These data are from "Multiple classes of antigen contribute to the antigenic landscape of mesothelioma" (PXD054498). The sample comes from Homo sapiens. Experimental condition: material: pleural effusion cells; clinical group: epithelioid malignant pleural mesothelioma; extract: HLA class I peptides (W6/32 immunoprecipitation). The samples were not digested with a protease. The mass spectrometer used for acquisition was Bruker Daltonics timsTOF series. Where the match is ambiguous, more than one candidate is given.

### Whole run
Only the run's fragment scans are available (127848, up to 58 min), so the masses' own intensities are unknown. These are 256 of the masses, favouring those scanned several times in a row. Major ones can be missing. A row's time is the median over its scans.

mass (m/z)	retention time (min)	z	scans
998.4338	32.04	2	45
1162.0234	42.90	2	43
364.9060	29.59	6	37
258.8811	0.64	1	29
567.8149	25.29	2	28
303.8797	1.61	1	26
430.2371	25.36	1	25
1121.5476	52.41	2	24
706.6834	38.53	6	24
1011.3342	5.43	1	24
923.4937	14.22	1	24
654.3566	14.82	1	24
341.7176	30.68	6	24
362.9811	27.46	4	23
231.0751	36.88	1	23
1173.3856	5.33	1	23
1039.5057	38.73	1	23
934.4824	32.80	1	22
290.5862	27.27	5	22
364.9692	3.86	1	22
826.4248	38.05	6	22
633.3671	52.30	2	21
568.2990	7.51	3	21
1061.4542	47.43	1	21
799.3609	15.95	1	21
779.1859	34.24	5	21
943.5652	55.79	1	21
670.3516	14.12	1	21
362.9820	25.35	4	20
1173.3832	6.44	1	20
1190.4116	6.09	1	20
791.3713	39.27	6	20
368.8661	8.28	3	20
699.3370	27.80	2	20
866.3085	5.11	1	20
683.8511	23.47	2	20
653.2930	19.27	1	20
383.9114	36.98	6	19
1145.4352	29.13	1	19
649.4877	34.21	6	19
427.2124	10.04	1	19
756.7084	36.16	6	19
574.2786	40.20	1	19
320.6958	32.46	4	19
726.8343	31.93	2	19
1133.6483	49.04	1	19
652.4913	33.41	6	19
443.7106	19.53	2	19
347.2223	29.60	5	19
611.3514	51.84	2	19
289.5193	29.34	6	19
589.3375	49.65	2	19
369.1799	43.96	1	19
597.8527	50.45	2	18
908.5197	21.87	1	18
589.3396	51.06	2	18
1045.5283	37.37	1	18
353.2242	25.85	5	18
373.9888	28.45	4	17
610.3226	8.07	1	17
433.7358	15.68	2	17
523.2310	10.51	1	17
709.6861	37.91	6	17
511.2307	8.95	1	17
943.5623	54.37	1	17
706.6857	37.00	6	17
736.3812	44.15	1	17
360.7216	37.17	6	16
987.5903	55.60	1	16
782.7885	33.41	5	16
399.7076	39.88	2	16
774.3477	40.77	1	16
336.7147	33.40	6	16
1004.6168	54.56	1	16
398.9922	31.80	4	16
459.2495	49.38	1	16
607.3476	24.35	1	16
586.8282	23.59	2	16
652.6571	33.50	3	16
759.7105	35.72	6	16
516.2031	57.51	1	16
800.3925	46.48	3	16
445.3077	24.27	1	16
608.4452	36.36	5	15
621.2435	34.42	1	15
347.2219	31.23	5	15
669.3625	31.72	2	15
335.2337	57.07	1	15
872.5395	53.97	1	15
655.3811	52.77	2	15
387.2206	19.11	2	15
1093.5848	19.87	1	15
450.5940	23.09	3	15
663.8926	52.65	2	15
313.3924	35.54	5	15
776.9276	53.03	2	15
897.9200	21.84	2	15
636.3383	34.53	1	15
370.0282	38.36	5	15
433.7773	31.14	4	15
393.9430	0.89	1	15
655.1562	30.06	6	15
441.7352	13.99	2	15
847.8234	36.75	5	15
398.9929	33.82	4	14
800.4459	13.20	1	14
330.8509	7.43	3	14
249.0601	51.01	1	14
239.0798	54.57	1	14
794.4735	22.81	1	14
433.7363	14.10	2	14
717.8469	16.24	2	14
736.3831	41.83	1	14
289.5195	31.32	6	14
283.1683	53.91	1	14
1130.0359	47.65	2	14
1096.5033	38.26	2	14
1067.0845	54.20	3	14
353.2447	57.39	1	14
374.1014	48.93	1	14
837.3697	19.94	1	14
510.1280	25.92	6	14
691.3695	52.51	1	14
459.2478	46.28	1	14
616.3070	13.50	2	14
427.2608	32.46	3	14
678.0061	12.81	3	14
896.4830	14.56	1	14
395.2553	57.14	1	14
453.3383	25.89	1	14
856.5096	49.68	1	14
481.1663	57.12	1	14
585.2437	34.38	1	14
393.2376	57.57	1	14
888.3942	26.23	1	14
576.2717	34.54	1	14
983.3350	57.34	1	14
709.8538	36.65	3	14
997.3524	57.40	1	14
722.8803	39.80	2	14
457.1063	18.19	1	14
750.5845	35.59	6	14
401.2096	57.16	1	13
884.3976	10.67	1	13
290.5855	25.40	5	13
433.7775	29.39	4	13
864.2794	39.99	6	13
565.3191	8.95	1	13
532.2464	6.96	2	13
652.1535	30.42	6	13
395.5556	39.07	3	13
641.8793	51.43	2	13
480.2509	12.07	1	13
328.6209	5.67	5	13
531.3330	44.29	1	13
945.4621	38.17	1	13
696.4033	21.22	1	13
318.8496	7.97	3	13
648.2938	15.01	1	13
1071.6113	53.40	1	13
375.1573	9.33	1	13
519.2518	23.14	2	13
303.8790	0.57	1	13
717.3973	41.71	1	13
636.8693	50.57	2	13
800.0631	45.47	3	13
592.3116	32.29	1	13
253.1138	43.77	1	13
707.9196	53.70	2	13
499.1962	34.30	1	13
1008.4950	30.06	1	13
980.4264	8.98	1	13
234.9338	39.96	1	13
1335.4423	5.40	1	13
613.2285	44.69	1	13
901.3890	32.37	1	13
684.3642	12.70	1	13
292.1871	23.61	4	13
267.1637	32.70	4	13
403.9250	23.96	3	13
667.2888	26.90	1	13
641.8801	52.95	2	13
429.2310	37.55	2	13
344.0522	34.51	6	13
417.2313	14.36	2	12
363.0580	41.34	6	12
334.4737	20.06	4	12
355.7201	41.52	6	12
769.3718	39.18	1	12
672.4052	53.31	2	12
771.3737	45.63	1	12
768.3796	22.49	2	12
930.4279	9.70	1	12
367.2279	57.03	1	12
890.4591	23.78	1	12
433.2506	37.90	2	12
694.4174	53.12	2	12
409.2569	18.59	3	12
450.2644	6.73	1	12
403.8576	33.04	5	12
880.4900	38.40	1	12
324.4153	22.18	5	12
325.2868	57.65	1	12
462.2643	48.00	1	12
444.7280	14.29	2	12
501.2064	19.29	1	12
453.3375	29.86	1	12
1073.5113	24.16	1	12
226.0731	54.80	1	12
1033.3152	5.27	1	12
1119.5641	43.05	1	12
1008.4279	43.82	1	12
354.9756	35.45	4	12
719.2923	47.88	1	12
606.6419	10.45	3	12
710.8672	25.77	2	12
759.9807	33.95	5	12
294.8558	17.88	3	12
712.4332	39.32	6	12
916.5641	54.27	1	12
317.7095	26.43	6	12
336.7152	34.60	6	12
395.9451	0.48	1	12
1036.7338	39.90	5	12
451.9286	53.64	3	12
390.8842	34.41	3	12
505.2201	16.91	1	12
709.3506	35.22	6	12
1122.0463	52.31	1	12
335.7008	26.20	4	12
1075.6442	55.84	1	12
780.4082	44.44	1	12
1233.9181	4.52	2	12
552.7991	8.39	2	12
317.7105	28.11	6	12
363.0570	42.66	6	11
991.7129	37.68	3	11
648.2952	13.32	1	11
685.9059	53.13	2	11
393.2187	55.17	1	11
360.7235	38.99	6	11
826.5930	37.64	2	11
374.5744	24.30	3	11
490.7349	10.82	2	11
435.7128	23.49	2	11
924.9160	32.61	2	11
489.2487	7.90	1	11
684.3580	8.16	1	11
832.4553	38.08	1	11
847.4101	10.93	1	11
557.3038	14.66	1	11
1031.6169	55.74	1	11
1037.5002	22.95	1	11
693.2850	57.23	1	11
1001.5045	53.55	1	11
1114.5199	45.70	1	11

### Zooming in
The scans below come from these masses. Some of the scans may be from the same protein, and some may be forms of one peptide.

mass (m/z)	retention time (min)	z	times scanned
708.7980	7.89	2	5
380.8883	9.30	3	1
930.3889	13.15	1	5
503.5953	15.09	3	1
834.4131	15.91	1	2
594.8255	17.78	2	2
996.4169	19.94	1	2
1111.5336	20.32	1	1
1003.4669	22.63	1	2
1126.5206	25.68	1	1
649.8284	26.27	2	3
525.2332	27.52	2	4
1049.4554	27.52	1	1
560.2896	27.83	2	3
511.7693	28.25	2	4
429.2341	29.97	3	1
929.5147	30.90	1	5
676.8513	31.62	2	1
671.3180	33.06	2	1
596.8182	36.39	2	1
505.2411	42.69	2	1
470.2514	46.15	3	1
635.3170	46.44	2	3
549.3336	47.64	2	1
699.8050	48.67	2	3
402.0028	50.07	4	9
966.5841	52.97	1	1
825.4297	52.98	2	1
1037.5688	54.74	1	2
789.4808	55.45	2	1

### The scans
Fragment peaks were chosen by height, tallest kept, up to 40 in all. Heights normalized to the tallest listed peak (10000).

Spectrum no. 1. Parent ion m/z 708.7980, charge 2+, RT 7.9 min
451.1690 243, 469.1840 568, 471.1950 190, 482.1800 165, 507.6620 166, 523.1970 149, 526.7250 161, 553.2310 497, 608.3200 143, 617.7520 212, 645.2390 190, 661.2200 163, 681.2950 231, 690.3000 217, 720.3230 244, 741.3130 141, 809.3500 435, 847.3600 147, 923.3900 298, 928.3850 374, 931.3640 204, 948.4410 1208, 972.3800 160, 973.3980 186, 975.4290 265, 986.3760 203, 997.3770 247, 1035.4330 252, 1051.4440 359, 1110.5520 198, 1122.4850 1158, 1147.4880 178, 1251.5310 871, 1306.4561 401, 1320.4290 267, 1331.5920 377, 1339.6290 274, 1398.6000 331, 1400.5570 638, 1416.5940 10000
Best match: SEHQAQQNQAEF
Certainty: high, 90%
Lower-ranked matches: nothing close
Protein: Leukocyte immunoglobulin-like receptor subfamily A member 2 (LILRA2, Q8N149)
Peaks accounted for: 1416.5940 is parent | 1122.4850 is b(10) | 1251.5310 is b(11) | 553.2310 is b(5) | 809.3500 is b(7) | 1051.4440 is b(9) | 923.3900 is b(8) | 681.2950 is b(6) | 617.7520 is b(11)-NH3++ | 847.3600 is y(7)-NH3

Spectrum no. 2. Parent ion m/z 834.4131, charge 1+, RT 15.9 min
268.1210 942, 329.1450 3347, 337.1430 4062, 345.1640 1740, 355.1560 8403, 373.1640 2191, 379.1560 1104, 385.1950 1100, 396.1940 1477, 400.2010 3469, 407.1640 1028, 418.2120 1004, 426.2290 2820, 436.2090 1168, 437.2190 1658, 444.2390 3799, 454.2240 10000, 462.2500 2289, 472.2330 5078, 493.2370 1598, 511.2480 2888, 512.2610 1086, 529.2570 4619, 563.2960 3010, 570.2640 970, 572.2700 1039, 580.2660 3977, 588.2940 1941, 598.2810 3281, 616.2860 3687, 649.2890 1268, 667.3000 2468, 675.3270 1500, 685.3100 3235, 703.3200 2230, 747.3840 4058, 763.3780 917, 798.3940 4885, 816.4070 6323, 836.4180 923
Best match: SPSTVGSSL
Certainty: very high, 99%
Lower-ranked matches: nothing close
Protein: BRCA2-interacting transcriptional repressor EMSY (EMSY, Q7Z589)
Peaks accounted for: 454.2240 is b(5)-H2O | 355.1560 is b(4)-H2O | 816.4070 is parent-H2O | 472.2330 is b(5) | 529.2570 is b(6) | 747.3840 is y(8) | 444.2390 is y(5)-H2O | 616.2860 is b(7) | 598.2810 is b(7)-H2O | 685.3100 is b(8)-H2O | 563.2960 is y(6) | 511.2480 is b(6)-H2O | 462.2500 is y(5) | 703.3200 is b(8) | 373.1640 is b(4) | 588.2940 is a(7) | 675.3270 is a(8)

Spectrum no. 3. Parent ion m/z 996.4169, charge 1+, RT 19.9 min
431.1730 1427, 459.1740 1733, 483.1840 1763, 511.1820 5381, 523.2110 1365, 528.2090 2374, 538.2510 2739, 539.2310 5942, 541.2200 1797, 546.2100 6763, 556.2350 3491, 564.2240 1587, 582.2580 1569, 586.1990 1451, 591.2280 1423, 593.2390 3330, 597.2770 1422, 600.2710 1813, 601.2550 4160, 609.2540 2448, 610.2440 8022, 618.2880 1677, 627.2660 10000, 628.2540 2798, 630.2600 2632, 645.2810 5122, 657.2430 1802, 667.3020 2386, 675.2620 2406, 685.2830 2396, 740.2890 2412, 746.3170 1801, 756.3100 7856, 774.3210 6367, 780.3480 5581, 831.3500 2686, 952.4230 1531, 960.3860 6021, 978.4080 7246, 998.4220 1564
Best match: SENGASVEGF
Certainty: very high, 99%
Lower-ranked matches: nothing close
Protein: Actin-histidine N-methyltransferase (SETD3, Q86TU7)
Peaks accounted for: 627.2660 is b(7)-H2O | 756.3100 is b(8)-H2O | 978.4080 is parent-H2O | 546.2100 is b(6) | 774.3210 is b(8) | 780.3480 is y(8) | 645.2810 is b(7) | 628.2540 is b(7)-NH3 | 538.2510 is y(5) | 831.3500 is b(9) | 528.2090 is b(6)-H2O | 746.3170 is a(8) | 459.1740 is b(5)

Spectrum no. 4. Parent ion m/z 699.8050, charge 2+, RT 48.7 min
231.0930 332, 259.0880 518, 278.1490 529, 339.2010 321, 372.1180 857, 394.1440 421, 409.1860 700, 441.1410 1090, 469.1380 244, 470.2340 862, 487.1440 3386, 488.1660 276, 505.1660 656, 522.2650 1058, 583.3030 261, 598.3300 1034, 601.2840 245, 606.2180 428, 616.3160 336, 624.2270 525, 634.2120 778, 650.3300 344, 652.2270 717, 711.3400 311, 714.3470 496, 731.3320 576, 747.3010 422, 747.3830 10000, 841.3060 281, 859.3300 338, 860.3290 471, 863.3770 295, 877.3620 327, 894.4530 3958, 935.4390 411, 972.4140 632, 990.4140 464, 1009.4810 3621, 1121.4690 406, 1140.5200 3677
Best match: EEMDFPQLMKM
Certainty: very high, 99%
Lower-ranked matches: nothing close
Protein: Eukaryotic translation initiation factor 3 subunit D (EIF3D, O15371)
Peaks accounted for: 747.3830 is y(6) | 894.4530 is y(7) | 1140.5200 is y(9) | 1009.4810 is y(8) | 487.1440 is b(4)-H2O | 522.2650 is y(4) | 598.3300 is int PQLMK | 470.2340 is int PQLM | 372.1180 is b(3)-H2O | 634.2120 is b(5)-H2O | 652.2270 is b(5) | 409.1860 is y(3) | 505.1660 is b(4) | 972.4140 is b(8)-H2O | 278.1490 is y(2) | 624.2270 is a(5) | 259.0880 is b(2) | 860.3290 is b(7)-NH3 | 990.4140 is b(8) | 394.1440 is int MDF | 1121.4690 is b(9) | 650.3300 is y(5) | 859.3300 is b(7)-H2O | 231.0930 is a(2) | 877.3620 is b(7) | 339.2010 is int PQL

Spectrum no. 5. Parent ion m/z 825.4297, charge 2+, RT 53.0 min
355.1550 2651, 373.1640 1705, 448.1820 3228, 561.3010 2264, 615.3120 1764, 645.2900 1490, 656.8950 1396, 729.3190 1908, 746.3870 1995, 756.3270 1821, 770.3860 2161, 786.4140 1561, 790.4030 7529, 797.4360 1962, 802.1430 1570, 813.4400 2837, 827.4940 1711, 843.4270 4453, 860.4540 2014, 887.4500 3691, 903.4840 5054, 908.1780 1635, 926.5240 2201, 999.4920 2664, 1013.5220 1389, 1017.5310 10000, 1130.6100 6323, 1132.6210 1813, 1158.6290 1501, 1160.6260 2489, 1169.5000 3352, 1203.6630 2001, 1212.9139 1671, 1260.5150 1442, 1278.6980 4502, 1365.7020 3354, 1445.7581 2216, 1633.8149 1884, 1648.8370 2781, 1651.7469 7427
Best match: GEVSFINIKTLNEW
Certainty: high, 95%
Lower-ranked matches: nothing close
Protein: Eukaryotic translation initiation factor 3 subunit D (EIF3D, O15371)
Peaks accounted for: 1017.5310 is y(8) | 790.4030 is y(6) | 1130.6100 is y(9) | 903.4840 is y(7) | 843.4270 is b(8)-NH3 | 448.1820 is y(3) | 355.1550 is b(4)-H2O | 1445.7581 is b(13) | 860.4540 is b(8) | 615.3120 is b(6)-H2O | 373.1640 is b(4) | 645.2900 is y(5)-NH3

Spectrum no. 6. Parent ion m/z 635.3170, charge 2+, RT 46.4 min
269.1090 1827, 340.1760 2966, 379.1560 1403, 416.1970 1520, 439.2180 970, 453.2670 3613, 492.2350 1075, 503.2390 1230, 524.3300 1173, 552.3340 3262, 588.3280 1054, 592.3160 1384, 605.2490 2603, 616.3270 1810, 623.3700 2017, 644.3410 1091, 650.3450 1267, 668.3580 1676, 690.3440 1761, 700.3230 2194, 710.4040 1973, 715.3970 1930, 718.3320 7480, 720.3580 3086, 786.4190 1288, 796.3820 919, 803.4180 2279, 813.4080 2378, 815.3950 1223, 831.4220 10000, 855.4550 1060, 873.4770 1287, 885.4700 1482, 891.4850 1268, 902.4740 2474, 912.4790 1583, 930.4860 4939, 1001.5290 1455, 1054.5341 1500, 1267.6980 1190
Best match: SQYPELLVASY
Certainty: very high, 99%
Lower-ranked matches: nothing close
Protein: Cytoplasmic dynein 1 intermediate chain 2 (DYNC1I2, Q13409)
Peaks accounted for: 831.4220 is b(7) | 718.3320 is b(6) | 930.4860 is b(8) | 453.2670 is int PELL | 552.3340 is int PELLV | 605.2490 is b(5) | 813.4080 is b(7)-H2O | 803.4180 is a(7) | 700.3230 is b(6)-H2O | 623.3700 is int PELLVA | 269.1090 is y(2) | 690.3440 is a(6) | 912.4790 is b(8)-H2O | 1054.5341 is y(9) | 1001.5290 is b(9) | 379.1560 is b(3) | 873.4770 is y(8)-H2O | 891.4850 is y(8) | 503.2390 is int YPEL | 439.2180 is y(4)

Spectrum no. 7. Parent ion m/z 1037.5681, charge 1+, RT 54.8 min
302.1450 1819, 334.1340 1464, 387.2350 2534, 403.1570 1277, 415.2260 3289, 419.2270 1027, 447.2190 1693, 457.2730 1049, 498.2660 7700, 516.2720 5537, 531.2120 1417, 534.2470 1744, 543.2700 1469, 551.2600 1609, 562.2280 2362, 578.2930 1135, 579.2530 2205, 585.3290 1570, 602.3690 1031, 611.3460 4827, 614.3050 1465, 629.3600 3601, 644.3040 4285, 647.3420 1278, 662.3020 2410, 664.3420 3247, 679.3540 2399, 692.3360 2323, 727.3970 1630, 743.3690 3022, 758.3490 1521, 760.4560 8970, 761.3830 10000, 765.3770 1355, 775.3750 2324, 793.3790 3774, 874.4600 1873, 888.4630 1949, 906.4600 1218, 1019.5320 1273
Best match: NYPGFLTIL
Certainty: high, 95%
Lower-ranked matches: nothing close
Protein: THO complex subunit 2 (THOC2, Q8NI27)
Peaks accounted for: 760.4560 is y(7) | 516.2720 is int PGFLT | 793.3790 is b(7) | 629.3600 is int PGFLTI | 415.2260 is int PGFL | 664.3420 is a(6) | 562.2280 is b(5)-NH3 | 775.3750 is b(7)-H2O | 692.3360 is b(6) | 579.2530 is b(5) | 888.4630 is b(8)-H2O | 302.1450 is int PGF | 551.2600 is a(5) | 906.4600 is b(8) | 419.2270 is int GFLT

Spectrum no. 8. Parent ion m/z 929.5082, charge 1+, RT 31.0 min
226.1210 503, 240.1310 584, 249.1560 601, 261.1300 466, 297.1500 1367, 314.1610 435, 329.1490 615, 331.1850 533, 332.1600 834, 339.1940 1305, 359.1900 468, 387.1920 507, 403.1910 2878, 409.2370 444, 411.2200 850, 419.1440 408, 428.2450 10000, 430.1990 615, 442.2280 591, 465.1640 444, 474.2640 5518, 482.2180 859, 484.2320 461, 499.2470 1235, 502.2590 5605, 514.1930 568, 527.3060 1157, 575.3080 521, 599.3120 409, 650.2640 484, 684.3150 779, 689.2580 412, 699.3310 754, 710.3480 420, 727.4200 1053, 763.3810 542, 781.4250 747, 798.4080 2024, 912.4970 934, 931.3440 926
Best match: YPAAVPQAL
Certainty: very high, 99%
Lower-ranked matches: nothing close
Protein: RNA-binding protein 38 (RBM38, Q9H0Z9)
Peaks accounted for: 428.2450 is y(4) | 502.2590 is b(5) | 474.2640 is a(5) | 403.1910 is b(4) | 798.4080 is b(8) | 297.1500 is int PQA | 339.1940 is int PAAV | 527.3060 is y(5) | 411.2200 is y(4)-NH3 | 332.1600 is b(3) | 240.1310 is int PAA | 331.1850 is y(3) | 710.3480 is b(7)-NH3 | 599.3120 is b(6)

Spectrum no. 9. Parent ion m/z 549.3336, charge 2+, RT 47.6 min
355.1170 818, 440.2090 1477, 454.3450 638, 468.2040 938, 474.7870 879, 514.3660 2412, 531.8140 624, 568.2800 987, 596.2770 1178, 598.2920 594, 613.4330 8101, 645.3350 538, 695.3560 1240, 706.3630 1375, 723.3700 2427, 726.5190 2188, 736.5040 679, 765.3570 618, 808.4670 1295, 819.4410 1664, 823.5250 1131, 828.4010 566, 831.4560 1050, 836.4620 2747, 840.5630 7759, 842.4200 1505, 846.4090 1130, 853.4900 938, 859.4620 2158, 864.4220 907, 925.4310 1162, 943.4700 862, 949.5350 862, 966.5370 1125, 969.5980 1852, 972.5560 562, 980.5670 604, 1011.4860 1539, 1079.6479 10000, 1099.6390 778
Best match: QENIVRILL
Certainty: very high, 99%
Lower-ranked matches: nothing close
Protein: Receptor-interacting serine/threonine-protein kinase 4 (RIPK4, P57078)
Peaks accounted for: 613.4330 is y(5) | 840.5630 is y(7) | 836.4620 is b(7)-NH3 | 723.3700 is b(6)-NH3 | 514.3660 is y(4) | 726.5190 is y(6) | 969.5980 is y(8) | 823.5250 is y(7)-NH3 | 468.2040 is b(4)-NH3 | 853.4900 is b(7) | 474.7870 is b(8)-H2O++ | 949.5350 is b(8)-NH3 | 355.1170 is b(3)-NH3

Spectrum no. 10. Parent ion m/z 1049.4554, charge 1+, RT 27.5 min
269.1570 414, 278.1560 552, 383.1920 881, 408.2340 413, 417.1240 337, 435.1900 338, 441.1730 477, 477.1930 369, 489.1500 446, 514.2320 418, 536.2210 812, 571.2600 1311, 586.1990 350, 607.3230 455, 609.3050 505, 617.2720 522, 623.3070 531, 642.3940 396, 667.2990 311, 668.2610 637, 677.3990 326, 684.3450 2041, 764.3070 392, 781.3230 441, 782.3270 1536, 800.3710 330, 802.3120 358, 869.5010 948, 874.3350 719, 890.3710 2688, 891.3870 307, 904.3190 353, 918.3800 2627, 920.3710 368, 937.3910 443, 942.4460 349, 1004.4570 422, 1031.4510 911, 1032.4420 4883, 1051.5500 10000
Best match: SYDLGMNHL
Certainty: very high, 99%
Lower-ranked matches: nothing close
Protein: Cathepsin S (CTSS, P25774)
Peaks accounted for: 1032.4420 is parent-NH3 | 890.3710 is a(8) | 918.3800 is b(8) | 684.3450 is y(6) | 782.3270 is y(7)-NH3 | 571.2600 is y(5) | 1031.4510 is parent-H2O | 383.1920 is y(3) | 536.2210 is b(5) | 781.3230 is b(7) | 514.2320 is y(4) | 269.1570 is y(2) | 764.3070 is b(7)-NH3 | 667.2990 is b(6) | 891.3870 is a(8) isotope

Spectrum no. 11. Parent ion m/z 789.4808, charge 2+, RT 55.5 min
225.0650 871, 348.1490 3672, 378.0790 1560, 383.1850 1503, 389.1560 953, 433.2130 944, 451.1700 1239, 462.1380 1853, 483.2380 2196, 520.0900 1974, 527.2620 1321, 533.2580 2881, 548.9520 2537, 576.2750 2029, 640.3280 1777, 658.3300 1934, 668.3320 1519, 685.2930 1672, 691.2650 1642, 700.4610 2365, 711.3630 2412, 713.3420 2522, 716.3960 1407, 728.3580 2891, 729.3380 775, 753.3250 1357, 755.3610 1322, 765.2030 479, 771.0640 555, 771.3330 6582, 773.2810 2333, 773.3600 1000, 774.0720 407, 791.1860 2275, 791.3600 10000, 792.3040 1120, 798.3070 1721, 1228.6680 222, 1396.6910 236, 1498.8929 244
Best match: unassigned

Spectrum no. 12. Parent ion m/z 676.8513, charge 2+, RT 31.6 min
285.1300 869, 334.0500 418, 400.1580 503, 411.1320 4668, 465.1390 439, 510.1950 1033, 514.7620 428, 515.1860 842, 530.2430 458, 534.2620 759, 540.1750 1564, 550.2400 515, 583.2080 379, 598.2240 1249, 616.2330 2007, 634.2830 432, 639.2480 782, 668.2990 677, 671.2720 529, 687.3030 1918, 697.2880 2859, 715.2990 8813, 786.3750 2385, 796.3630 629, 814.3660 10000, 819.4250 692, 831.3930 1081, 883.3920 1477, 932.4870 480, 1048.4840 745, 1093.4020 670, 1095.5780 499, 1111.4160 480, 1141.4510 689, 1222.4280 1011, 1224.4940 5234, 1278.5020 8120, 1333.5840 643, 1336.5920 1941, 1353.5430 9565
Best match: KEYWLVKNSW
Certainty: high, 90%
Lower-ranked matches: nothing close
Protein: Cathepsin S (CTSS, P25774)
Peaks accounted for: 534.2620 is y(4) | 819.4250 is b(6) | 1095.5780 is y(8) | 932.4870 is y(7)

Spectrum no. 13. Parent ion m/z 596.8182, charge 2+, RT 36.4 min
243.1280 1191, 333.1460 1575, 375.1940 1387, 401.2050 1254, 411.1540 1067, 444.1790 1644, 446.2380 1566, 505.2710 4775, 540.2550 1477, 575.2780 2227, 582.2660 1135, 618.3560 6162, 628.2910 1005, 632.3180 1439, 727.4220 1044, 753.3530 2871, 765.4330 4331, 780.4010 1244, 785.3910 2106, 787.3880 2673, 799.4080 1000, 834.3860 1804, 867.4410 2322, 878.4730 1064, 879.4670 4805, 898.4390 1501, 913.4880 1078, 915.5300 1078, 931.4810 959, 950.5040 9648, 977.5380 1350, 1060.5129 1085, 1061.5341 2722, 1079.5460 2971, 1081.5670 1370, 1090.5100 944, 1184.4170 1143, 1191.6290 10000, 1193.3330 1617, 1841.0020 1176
Best match: IEANFIKPNF
Certainty: very high, 99%
Lower-ranked matches: nothing close
Protein: Serine/threonine/tyrosine-interacting protein (STYX, Q8WUJ0)
Peaks accounted for: 950.5040 is y(8) | 618.3560 is y(5) | 879.4670 is y(7) | 505.2710 is y(4) | 765.4330 is y(6) | 1079.5460 is y(9) | 1061.5341 is y(9)-H2O | 575.2780 is b(5) | 446.2380 is int ANFI | 375.1940 is int NFI | 243.1280 is b(2)

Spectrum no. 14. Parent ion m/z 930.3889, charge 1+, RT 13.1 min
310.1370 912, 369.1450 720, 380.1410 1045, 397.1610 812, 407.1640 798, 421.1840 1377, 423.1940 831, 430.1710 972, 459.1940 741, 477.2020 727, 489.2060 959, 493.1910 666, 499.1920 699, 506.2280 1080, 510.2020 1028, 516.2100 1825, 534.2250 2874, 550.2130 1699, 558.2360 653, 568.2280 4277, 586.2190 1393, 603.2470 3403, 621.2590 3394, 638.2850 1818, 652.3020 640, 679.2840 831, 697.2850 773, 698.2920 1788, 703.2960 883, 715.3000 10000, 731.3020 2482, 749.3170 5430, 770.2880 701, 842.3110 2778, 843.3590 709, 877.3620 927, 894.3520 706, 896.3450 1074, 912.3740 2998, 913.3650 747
Best match: SQFGGGSQY
Certainty: very high, 99%
Lower-ranked matches: nothing close
Protein: Eukaryotic translation initiation factor 3 subunit D (EIF3D, O15371)
Peaks accounted for: 715.3000 is y(7) | 749.3170 is b(8) | 568.2280 is y(6) | 603.2470 is b(7)-H2O | 621.2590 is b(7) | 912.3740 is parent-H2O | 534.2250 is b(6) | 731.3020 is b(8)-H2O | 516.2100 is b(6)-H2O | 550.2130 is y(6)-H2O | 506.2280 is a(6) | 310.1370 is y(2) | 397.1610 is y(3) | 697.2850 is y(7)-H2O | 913.3650 is parent-NH3 | 459.1940 is b(5)-H2O | 477.2020 is b(5) | 843.3590 is y(8) | 493.1910 is y(5)-H2O

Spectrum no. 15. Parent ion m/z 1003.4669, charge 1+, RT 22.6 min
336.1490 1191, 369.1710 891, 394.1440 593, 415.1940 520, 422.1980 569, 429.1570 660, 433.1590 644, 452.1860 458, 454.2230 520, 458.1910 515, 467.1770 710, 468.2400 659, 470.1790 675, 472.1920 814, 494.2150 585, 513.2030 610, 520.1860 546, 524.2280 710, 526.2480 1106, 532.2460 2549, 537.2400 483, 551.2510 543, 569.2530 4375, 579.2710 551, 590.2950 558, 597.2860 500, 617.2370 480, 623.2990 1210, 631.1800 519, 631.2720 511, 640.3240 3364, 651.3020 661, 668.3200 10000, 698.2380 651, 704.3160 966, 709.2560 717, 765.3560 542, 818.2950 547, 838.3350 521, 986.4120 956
Best match: AEVDGPVPGY
Certainty: very high, 99%
Lower-ranked matches: nothing close
Protein: Long-chain fatty acid transport protein 3 (SLC27A3, Q5K4L6)
Peaks accounted for: 668.3200 is b(7) | 569.2530 is b(6) | 640.3240 is a(7) | 336.1490 is y(3) | 704.3160 is y(7) | 986.4120 is parent-NH3 | 369.1710 is int VDGP | 472.1920 is b(5) | 551.2510 is b(6)-H2O | 765.3560 is b(8) | 415.1940 is b(4)

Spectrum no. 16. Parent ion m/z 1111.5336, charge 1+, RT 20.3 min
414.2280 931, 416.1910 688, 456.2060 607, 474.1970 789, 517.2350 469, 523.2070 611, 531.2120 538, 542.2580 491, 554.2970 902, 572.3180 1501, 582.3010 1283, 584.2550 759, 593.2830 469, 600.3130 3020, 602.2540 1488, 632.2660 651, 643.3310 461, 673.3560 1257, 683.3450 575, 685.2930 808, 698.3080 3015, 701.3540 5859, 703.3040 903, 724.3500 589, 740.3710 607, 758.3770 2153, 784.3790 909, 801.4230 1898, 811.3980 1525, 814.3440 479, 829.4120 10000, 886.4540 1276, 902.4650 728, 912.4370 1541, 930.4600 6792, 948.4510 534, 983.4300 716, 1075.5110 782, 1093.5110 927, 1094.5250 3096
Best match: KVADWTGATY
Certainty: very high, 99%
Lower-ranked matches: nothing close
Protein: Eukaryotic translation initiation factor 3 subunit D (EIF3D, O15371)
Peaks accounted for: 829.4120 is b(8) | 930.4600 is b(9) | 701.3540 is b(6) | 600.3130 is b(5) | 698.3080 is y(6) | 758.3770 is b(7) | 801.4230 is a(8) | 811.3980 is b(8)-H2O | 572.3180 is a(5) | 582.3010 is b(5)-H2O | 673.3560 is a(6) | 414.2280 is b(4) | 1093.5110 is parent-H2O | 474.1970 is int ADWT | 902.4650 is a(9) | 983.4300 is y(9) | 416.1910 is int WTGA | 740.3710 is b(7)-H2O | 683.3450 is b(6)-H2O

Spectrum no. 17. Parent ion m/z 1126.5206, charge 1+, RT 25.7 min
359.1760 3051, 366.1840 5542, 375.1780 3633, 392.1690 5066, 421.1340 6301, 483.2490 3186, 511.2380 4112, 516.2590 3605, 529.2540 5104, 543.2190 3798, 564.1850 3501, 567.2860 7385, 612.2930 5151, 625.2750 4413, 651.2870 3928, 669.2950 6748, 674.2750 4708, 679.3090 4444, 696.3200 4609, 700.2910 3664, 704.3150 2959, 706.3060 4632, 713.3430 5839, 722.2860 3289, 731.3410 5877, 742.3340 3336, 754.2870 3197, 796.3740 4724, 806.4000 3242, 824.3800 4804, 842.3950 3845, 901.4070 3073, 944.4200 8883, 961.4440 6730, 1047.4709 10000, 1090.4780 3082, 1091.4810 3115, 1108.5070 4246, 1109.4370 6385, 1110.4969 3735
Best match: QESLATTETF
Certainty: high, 90%
Lower-ranked matches: nothing close
Protein: Long-chain fatty acid transport protein 3 (SLC27A3, Q5K4L6)
Peaks accounted for: 944.4200 is b(9)-NH3 | 669.2950 is y(6) | 961.4440 is b(9) | 731.3410 is b(7) | 713.3430 is b(7)-H2O | 612.2930 is b(6)-H2O | 529.2540 is b(5) | 1108.5070 is parent-H2O | 511.2380 is b(5)-H2O | 651.2870 is y(6)-H2O | 842.3950 is b(8)-H2O

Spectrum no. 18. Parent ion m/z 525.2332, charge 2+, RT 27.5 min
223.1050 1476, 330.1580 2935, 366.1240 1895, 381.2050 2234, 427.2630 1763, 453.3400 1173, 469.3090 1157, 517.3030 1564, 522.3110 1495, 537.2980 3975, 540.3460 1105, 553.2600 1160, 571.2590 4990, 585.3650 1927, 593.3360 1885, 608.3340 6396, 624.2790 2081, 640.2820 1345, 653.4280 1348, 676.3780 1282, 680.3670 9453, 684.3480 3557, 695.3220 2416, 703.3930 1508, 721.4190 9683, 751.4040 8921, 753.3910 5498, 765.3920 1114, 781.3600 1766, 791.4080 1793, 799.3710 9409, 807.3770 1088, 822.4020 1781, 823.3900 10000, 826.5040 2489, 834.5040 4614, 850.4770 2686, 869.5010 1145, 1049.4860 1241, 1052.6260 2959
Best match: SYDLGMNHL
Certainty: high, 90%
Lower-ranked matches: nothing close
Protein: Cathepsin S (CTSS, P25774)
Peaks accounted for: 799.3710 is y(7) | 571.2590 is y(5) | 684.3480 is y(6) | 366.1240 is b(3) | 781.3600 is y(7)-H2O | 223.1050 is a(2) | 1049.4860 is parent

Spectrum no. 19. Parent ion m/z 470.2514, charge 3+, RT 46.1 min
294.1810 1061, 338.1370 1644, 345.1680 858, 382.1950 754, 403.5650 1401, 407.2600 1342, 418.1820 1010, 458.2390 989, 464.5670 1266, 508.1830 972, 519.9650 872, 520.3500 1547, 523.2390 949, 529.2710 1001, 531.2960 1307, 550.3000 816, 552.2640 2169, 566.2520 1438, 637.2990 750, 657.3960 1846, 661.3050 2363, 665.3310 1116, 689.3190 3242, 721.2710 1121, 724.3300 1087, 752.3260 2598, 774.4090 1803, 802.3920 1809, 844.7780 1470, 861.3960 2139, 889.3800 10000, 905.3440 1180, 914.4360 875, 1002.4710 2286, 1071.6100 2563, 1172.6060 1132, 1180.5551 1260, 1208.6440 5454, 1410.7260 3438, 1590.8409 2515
Best match: AEHDLWHIIKF
Certainty: very high, 99%
Lower-ranked matches: nothing close
Protein: Cyclin-dependent kinase 8 (CDK8, P49336) (or a close relative)
Peaks accounted for: 889.3800 is b(7) | 1208.6440 is y(9) | 752.3260 is b(6) | 1071.6100 is y(8) | 1002.4710 is b(8) | 861.3960 is a(7) | 657.3960 is y(5) | 338.1370 is b(3) | 520.3500 is y(4) | 566.2520 is b(5) | 407.2600 is y(3) | 464.5670 is parent-NH3+++ | 724.3300 is a(6) | 294.1810 is y(2) | 550.3000 is int LWHI

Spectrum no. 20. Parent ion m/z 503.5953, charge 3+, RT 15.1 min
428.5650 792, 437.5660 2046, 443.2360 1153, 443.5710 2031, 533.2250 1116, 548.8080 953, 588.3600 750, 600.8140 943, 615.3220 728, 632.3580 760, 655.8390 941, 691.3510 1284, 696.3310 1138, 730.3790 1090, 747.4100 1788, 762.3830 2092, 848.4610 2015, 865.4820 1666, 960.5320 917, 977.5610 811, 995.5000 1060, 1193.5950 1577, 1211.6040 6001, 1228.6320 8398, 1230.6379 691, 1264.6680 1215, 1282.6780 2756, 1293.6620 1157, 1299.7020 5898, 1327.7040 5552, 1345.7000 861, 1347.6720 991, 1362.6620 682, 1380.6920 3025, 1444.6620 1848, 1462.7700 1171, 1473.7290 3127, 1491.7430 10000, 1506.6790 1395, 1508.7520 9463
Best match: KSRLFDTKHDVY
Certainty: high, 90%
Lower-ranked matches: nothing close
Protein: Receptor-interacting serine/threonine-protein kinase 4 (RIPK4, P57078)
Peaks accounted for: 1228.6320 is b(10) | 1211.6040 is b(10)-NH3 | 1299.7020 is a(11) | 1327.7040 is b(11) | 1380.6920 is y(11) | 762.3830 is y(6) | 848.4610 is b(7) | 747.4100 is b(6) | 1293.6620 is y(10) | 533.2250 is y(4) | 730.3790 is b(6)-NH3 | 548.8080 is b(9)-NH3++ | 655.8390 is b(11)-NH3++ | 1362.6620 is y(11)-H2O

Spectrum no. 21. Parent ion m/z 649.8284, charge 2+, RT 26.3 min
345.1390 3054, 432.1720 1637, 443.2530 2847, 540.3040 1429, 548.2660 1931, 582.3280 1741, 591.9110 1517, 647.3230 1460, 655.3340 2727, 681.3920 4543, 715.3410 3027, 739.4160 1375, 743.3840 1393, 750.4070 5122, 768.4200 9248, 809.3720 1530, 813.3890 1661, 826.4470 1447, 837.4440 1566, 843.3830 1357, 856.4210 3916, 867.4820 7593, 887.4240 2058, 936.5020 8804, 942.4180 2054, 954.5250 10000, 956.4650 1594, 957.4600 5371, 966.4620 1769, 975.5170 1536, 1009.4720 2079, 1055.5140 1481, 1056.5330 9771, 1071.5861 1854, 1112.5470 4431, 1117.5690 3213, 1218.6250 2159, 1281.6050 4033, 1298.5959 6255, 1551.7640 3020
Best match: SVKQPDLVSYY
Certainty: very high, 99%
Lower-ranked matches: nothing close
Protein: BBSome complex assembly protein BBS10 (BBS10, Q8TAM1)
Peaks accounted for: 954.5250 is b(9) | 768.4200 is b(7) | 936.5020 is b(9)-H2O | 867.4820 is b(8) | 750.4070 is b(7)-H2O | 1112.5470 is y(9) | 856.4210 is y(7) | 1117.5690 is b(10) | 345.1390 is y(2) | 443.2530 is b(4) | 655.3340 is b(6) | 548.2660 is y(9)-NH3++ | 966.4620 is y(8)-H2O | 432.1720 is y(3) | 540.3040 is b(5)

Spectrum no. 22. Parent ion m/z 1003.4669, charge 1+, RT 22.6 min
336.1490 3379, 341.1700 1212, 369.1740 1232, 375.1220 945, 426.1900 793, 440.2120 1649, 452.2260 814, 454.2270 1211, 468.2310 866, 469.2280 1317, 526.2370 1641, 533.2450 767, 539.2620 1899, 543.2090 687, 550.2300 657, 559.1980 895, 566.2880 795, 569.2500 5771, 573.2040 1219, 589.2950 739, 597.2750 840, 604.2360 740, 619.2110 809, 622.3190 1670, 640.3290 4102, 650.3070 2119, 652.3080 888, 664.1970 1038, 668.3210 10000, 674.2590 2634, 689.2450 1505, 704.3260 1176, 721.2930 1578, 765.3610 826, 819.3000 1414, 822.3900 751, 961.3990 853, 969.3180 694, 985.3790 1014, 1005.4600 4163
The same precursor as scan 15 and at about the same time. Recurring here: that scan's b(6), b(7), b(8), y(3) and y(7).
Best match: AEVDGPVPGY
Certainty: very high, 99%
Lower-ranked matches: nothing close
Protein: Long-chain fatty acid transport protein 3 (SLC27A3, Q5K4L6)
Peaks accounted for: 668.3210 is b(7) | 569.2500 is b(6) | 640.3290 is a(7) | 336.1490 is y(3) | 650.3070 is b(7)-H2O | 369.1740 is int VDGP | 704.3260 is y(7) | 765.3610 is b(8) | 822.3900 is b(9) | 589.2950 is y(6)

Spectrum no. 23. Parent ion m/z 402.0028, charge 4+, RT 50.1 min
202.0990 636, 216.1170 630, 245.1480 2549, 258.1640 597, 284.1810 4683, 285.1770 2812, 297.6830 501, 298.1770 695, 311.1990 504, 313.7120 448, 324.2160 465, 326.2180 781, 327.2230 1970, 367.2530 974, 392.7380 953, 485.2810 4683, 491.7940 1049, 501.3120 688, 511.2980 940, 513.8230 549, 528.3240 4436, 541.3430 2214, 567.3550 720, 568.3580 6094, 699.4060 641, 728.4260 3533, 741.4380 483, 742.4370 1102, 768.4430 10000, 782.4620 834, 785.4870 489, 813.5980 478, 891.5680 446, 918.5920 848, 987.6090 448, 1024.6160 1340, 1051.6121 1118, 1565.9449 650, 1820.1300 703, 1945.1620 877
Best match: unidentified

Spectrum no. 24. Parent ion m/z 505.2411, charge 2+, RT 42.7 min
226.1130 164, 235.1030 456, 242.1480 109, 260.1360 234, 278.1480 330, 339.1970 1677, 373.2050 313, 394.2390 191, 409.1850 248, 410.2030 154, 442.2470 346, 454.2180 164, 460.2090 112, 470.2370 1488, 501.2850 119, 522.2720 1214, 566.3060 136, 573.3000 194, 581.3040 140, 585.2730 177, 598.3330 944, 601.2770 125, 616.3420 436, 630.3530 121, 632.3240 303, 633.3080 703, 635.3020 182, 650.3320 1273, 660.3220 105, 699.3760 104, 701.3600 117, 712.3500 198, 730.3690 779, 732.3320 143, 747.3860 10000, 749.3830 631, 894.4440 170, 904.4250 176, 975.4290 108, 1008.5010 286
Relative to scan 4, this peptide measures about 389.13 Da lighter. The peaks in common include that scan's y(2), y(3), y(4), y(5), y(6) and y(7). Shifted by that mass: scan 4's b(8) to 601.2770 (b(5) here), b(9) to 732.3320 (b(6) here).
Best match: DFPQLMKM
Certainty: very high, 99%
Lower-ranked matches: nothing close
Protein: Eukaryotic translation initiation factor 3 subunit D (EIF3D, O15371)
Peaks accounted for: 747.3860 is y(6) | 339.1970 is int PQL | 470.2370 is int PQLM | 650.3320 is y(5) | 522.2720 is y(4) | 598.3330 is int PQLMK | 730.3690 is y(6)-NH3 | 633.3080 is y(5)-NH3 | 235.1030 is a(2) | 278.1480 is y(2) | 409.1850 is y(3) | 260.1360 is y(2)-H2O | 573.3000 is a(5) | 894.4440 is y(7) | 226.1130 is int PQ | 732.3320 is b(6) | 601.2770 is b(5) | 501.2850 is int QLMK | 242.1480 is int QL

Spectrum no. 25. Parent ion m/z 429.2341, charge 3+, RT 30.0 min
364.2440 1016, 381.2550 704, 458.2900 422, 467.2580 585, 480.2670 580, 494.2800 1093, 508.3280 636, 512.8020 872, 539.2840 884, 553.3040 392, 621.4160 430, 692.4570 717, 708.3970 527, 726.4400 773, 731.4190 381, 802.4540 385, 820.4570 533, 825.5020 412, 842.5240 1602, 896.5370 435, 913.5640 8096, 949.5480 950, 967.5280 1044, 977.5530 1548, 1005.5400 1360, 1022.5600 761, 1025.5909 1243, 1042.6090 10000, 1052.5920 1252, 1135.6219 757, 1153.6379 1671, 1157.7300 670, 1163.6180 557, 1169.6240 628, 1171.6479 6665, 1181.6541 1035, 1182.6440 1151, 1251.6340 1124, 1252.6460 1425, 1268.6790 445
Best match: NEEAVRRLIW
Certainty: high, 90%
Lower-ranked matches: nothing close
Protein: Cathepsin S (CTSS, P25774)
Peaks accounted for: 1042.6090 is y(8) | 913.5640 is y(7) | 1171.6479 is y(9) | 1153.6379 is y(9)-H2O | 842.5240 is y(6) | 1025.5909 is y(8)-NH3 | 512.8020 is y(8)-H2O++ | 726.4400 is y(5)-NH3 | 896.5370 is y(7)-NH3 | 825.5020 is y(6)-NH3

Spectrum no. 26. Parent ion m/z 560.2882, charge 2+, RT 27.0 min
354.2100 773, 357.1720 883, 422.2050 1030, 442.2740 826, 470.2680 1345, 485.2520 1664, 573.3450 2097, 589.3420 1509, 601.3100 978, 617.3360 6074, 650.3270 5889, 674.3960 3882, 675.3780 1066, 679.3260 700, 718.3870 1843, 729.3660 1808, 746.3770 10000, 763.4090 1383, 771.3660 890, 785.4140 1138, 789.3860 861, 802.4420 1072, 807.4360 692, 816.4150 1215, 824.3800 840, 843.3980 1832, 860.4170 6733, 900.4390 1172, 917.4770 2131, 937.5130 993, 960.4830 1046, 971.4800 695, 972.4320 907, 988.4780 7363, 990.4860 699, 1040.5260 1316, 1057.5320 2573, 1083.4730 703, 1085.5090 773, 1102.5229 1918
Best match: no peptide assigned

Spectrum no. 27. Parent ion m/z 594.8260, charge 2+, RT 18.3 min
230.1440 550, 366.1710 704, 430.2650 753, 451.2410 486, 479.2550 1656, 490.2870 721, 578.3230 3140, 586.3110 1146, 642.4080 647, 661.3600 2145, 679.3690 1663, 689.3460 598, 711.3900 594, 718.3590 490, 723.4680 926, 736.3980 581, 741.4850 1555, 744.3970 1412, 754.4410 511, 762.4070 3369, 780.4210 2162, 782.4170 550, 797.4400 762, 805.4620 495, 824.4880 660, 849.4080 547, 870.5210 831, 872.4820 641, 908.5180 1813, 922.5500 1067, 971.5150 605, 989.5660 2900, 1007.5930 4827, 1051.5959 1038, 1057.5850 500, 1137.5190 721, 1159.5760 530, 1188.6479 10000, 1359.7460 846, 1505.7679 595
Best match: HEVLVTTKVY
Certainty: very high, 99%
Lower-ranked matches: nothing close
Protein: Probable ATP-dependent RNA helicase DHX40 (DHX40, Q8IX18)
Peaks accounted for: 1188.6479 is parent | 1007.5930 is b(9) | 762.4070 is b(7)-H2O | 578.3230 is b(5) | 989.5660 is b(9)-H2O | 780.4210 is b(7) | 661.3600 is b(6)-H2O | 908.5180 is b(8) | 679.3690 is b(6) | 479.2550 is b(4) | 586.3110 is parent-NH3++ | 922.5500 is y(8) | 1051.5959 is y(9) | 430.2650 is int VTTK | 366.1710 is b(3) | 230.1440 is int TK | 805.4620 is y(7)-H2O

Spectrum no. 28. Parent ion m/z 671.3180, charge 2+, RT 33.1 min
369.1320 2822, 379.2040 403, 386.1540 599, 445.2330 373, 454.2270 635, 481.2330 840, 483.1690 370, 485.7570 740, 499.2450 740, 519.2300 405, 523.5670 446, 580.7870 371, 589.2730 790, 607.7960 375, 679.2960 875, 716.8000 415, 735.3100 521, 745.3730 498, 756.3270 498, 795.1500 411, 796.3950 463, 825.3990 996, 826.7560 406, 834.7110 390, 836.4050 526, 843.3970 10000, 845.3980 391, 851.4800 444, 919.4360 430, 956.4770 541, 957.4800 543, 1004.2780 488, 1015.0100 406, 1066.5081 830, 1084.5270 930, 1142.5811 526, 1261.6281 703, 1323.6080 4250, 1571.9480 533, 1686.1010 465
Best match: QEQLPDLNTHF
Certainty: high, 90%
Lower-ranked matches: nothing close
Protein: EVI5-like protein (EVI5L, Q96CN4)
Peaks accounted for: 843.3970 is y(7) | 369.1320 is b(3)-NH3 | 825.3990 is y(7)-H2O | 1084.5270 is y(9) | 481.2330 is b(4)-H2O | 1066.5081 is y(9)-H2O | 499.2450 is b(4) | 454.2270 is int QLPD | 386.1540 is b(3) | 957.4800 is y(8) isotope | 956.4770 is y(8)

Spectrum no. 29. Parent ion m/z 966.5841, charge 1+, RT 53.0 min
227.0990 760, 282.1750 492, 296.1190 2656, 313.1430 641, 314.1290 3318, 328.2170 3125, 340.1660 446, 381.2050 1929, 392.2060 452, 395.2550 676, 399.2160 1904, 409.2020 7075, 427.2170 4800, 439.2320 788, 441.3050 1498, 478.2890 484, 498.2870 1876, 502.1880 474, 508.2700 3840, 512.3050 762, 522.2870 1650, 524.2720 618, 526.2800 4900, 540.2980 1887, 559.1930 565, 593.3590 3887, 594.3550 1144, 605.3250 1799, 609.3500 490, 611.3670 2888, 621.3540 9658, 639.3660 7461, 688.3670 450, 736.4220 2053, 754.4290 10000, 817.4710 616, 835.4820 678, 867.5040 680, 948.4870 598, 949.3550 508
Best match: TEPVVLPVI
Certainty: low, 60%
Lower-ranked matches: VLPESLPVL (very low, 30%)
The fragments do not clearly separate these candidates.
Fragments explained for the first candidate: 621.3540 is b(6)-H2O | 639.3660 is b(6) | 409.2020 is b(4)-H2O | 526.2800 is b(5) | 427.2170 is b(4) | 508.2700 is b(5)-H2O | 328.2170 is y(3) | 611.3670 is a(6) | 736.4220 is b(7) | 399.2160 is a(4) | 498.2870 is a(5) | 441.3050 is y(4) | 227.0990 is int EP | 835.4820 is b(8) | 817.4710 is b(8)-H2O

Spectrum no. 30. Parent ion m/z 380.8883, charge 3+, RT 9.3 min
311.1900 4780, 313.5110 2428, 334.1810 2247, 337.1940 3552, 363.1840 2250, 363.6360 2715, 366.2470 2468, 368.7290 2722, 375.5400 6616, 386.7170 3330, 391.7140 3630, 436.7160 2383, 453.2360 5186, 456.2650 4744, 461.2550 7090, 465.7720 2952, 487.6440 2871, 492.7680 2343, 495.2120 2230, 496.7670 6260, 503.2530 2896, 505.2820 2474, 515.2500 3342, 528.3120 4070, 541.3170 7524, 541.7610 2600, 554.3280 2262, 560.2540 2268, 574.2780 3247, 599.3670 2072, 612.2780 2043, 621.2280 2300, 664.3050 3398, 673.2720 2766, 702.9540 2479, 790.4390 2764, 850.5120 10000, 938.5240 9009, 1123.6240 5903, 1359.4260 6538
Best match: unassigned

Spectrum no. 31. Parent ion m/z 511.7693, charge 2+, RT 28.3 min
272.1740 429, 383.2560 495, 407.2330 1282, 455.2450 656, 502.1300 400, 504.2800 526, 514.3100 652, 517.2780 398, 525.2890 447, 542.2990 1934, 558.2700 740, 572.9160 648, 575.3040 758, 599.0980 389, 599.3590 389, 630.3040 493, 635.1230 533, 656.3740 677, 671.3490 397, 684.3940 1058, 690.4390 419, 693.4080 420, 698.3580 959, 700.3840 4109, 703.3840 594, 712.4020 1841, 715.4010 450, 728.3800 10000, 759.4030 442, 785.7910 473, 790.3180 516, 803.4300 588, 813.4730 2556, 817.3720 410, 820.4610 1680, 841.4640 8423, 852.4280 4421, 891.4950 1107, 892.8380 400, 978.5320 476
Best match: AVGRASWLY
Certainty: very high, 99%
Lower-ranked matches: nothing close
Protein: Long-chain fatty acid transport protein 3 (SLC27A3, Q5K4L6)
Peaks accounted for: 728.3800 is b(7) | 841.4640 is b(8) | 852.4280 is y(7) | 700.3840 is a(7) | 813.4730 is a(8) | 542.2990 is b(6) | 514.3100 is a(6) | 525.2890 is b(6)-NH3

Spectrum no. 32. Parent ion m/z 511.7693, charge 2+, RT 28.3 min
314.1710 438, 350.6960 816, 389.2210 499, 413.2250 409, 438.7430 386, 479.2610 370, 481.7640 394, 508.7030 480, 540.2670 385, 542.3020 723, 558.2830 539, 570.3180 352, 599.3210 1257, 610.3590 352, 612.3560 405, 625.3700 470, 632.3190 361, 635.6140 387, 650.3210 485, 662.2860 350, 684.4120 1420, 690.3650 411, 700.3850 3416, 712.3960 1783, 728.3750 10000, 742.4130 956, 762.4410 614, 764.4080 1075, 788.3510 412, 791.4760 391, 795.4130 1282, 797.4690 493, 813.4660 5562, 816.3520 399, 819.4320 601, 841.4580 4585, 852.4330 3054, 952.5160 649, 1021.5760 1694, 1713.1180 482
The same precursor as scan 31 and at about the same time. The peaks in common include scan 31's b(6), b(7), b(8) and y(7).
Best match: AVGRASWLY
Certainty: very high, 99%
Lower-ranked matches: nothing close
Protein: Long-chain fatty acid transport protein 3 (SLC27A3, Q5K4L6)
Peaks accounted for: 728.3750 is b(7) | 813.4660 is a(8) | 841.4580 is b(8) | 700.3850 is a(7) | 852.4330 is y(7) | 795.4130 is y(6) | 542.3020 is b(6)

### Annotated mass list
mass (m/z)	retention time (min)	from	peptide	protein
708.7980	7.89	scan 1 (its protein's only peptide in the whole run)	SEHQAQQNQAEF	LILRA2 (rests on one peptide)
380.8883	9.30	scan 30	no label	-
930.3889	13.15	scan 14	SQFGGGSQY	EIF3D
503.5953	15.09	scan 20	KSRLFDTKHDVY	RIPK4
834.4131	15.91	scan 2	SPSTVGSSL	EMSY
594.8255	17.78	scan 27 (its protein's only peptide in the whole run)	HEVLVTTKVY	DHX40 (rests on one peptide)
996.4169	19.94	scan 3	SENGASVEGF	SETD3
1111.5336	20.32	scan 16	KVADWTGATY	EIF3D
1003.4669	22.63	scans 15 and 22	AEVDGPVPGY	SLC27A3
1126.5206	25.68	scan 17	QESLATTETF	SLC27A3
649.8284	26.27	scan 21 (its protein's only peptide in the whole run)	SVKQPDLVSYY	BBS10 (rests on one peptide)
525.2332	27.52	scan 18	SYDLGMNHL	CTSS
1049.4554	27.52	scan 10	SYDLGMNHL	CTSS
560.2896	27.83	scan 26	no label	-
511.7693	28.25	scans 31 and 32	AVGRASWLY	SLC27A3
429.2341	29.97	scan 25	NEEAVRRLIW	CTSS
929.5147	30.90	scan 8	YPAAVPQAL	RBM38
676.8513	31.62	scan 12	KEYWLVKNSW	CTSS
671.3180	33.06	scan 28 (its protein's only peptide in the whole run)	QEQLPDLNTHF	EVI5L (rests on one peptide)
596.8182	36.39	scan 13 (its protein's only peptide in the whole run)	IEANFIKPNF	STYX (rests on one peptide)
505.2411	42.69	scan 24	DFPQLMKM	EIF3D
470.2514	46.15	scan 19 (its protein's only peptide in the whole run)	AEHDLWHIIKF	CDK8 (or a close relative) (rests on one peptide)
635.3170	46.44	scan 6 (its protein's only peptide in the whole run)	SQYPELLVASY	DYNC1I2 (rests on one peptide)
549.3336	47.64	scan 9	QENIVRILL	RIPK4
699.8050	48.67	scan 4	EEMDFPQLMKM	EIF3D
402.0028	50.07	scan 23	no label	-
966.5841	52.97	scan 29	TEPVVLPVI (uncertain)	-
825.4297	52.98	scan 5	GEVSFINIKTLNEW	EIF3D
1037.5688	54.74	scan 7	NYPGFLTIL	THOC2
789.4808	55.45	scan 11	no label	-

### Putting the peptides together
- Scans 4, 5, 14, 16 and 24: 5 peptides of Eukaryotic translation initiation factor 3 subunit D (EIF3D, O15371). These scans cover residues 41-50, 61-69, 172-182 and 386-399 of its 548 residues.
- Scans 9 and 20: 2 peptides of Receptor-interacting serine/threonine-protein kinase 4 (RIPK4, P57078). These scans cover residues 196-207 and 597-605 of its 832 residues.
- Scans 10, 12, 18 and 25: 3 peptides of Cathepsin S (CTSS, P25774). These scans cover residues 43-52, 72-80 and 291-300 of its 331 residues.
- Scans 15, 17, 22, 31 and 32: 3 peptides of Long-chain fatty acid transport protein 3 (SLC27A3, Q5K4L6). These scans cover residues 263-272, 443-451 and 625-634 of its 683 residues.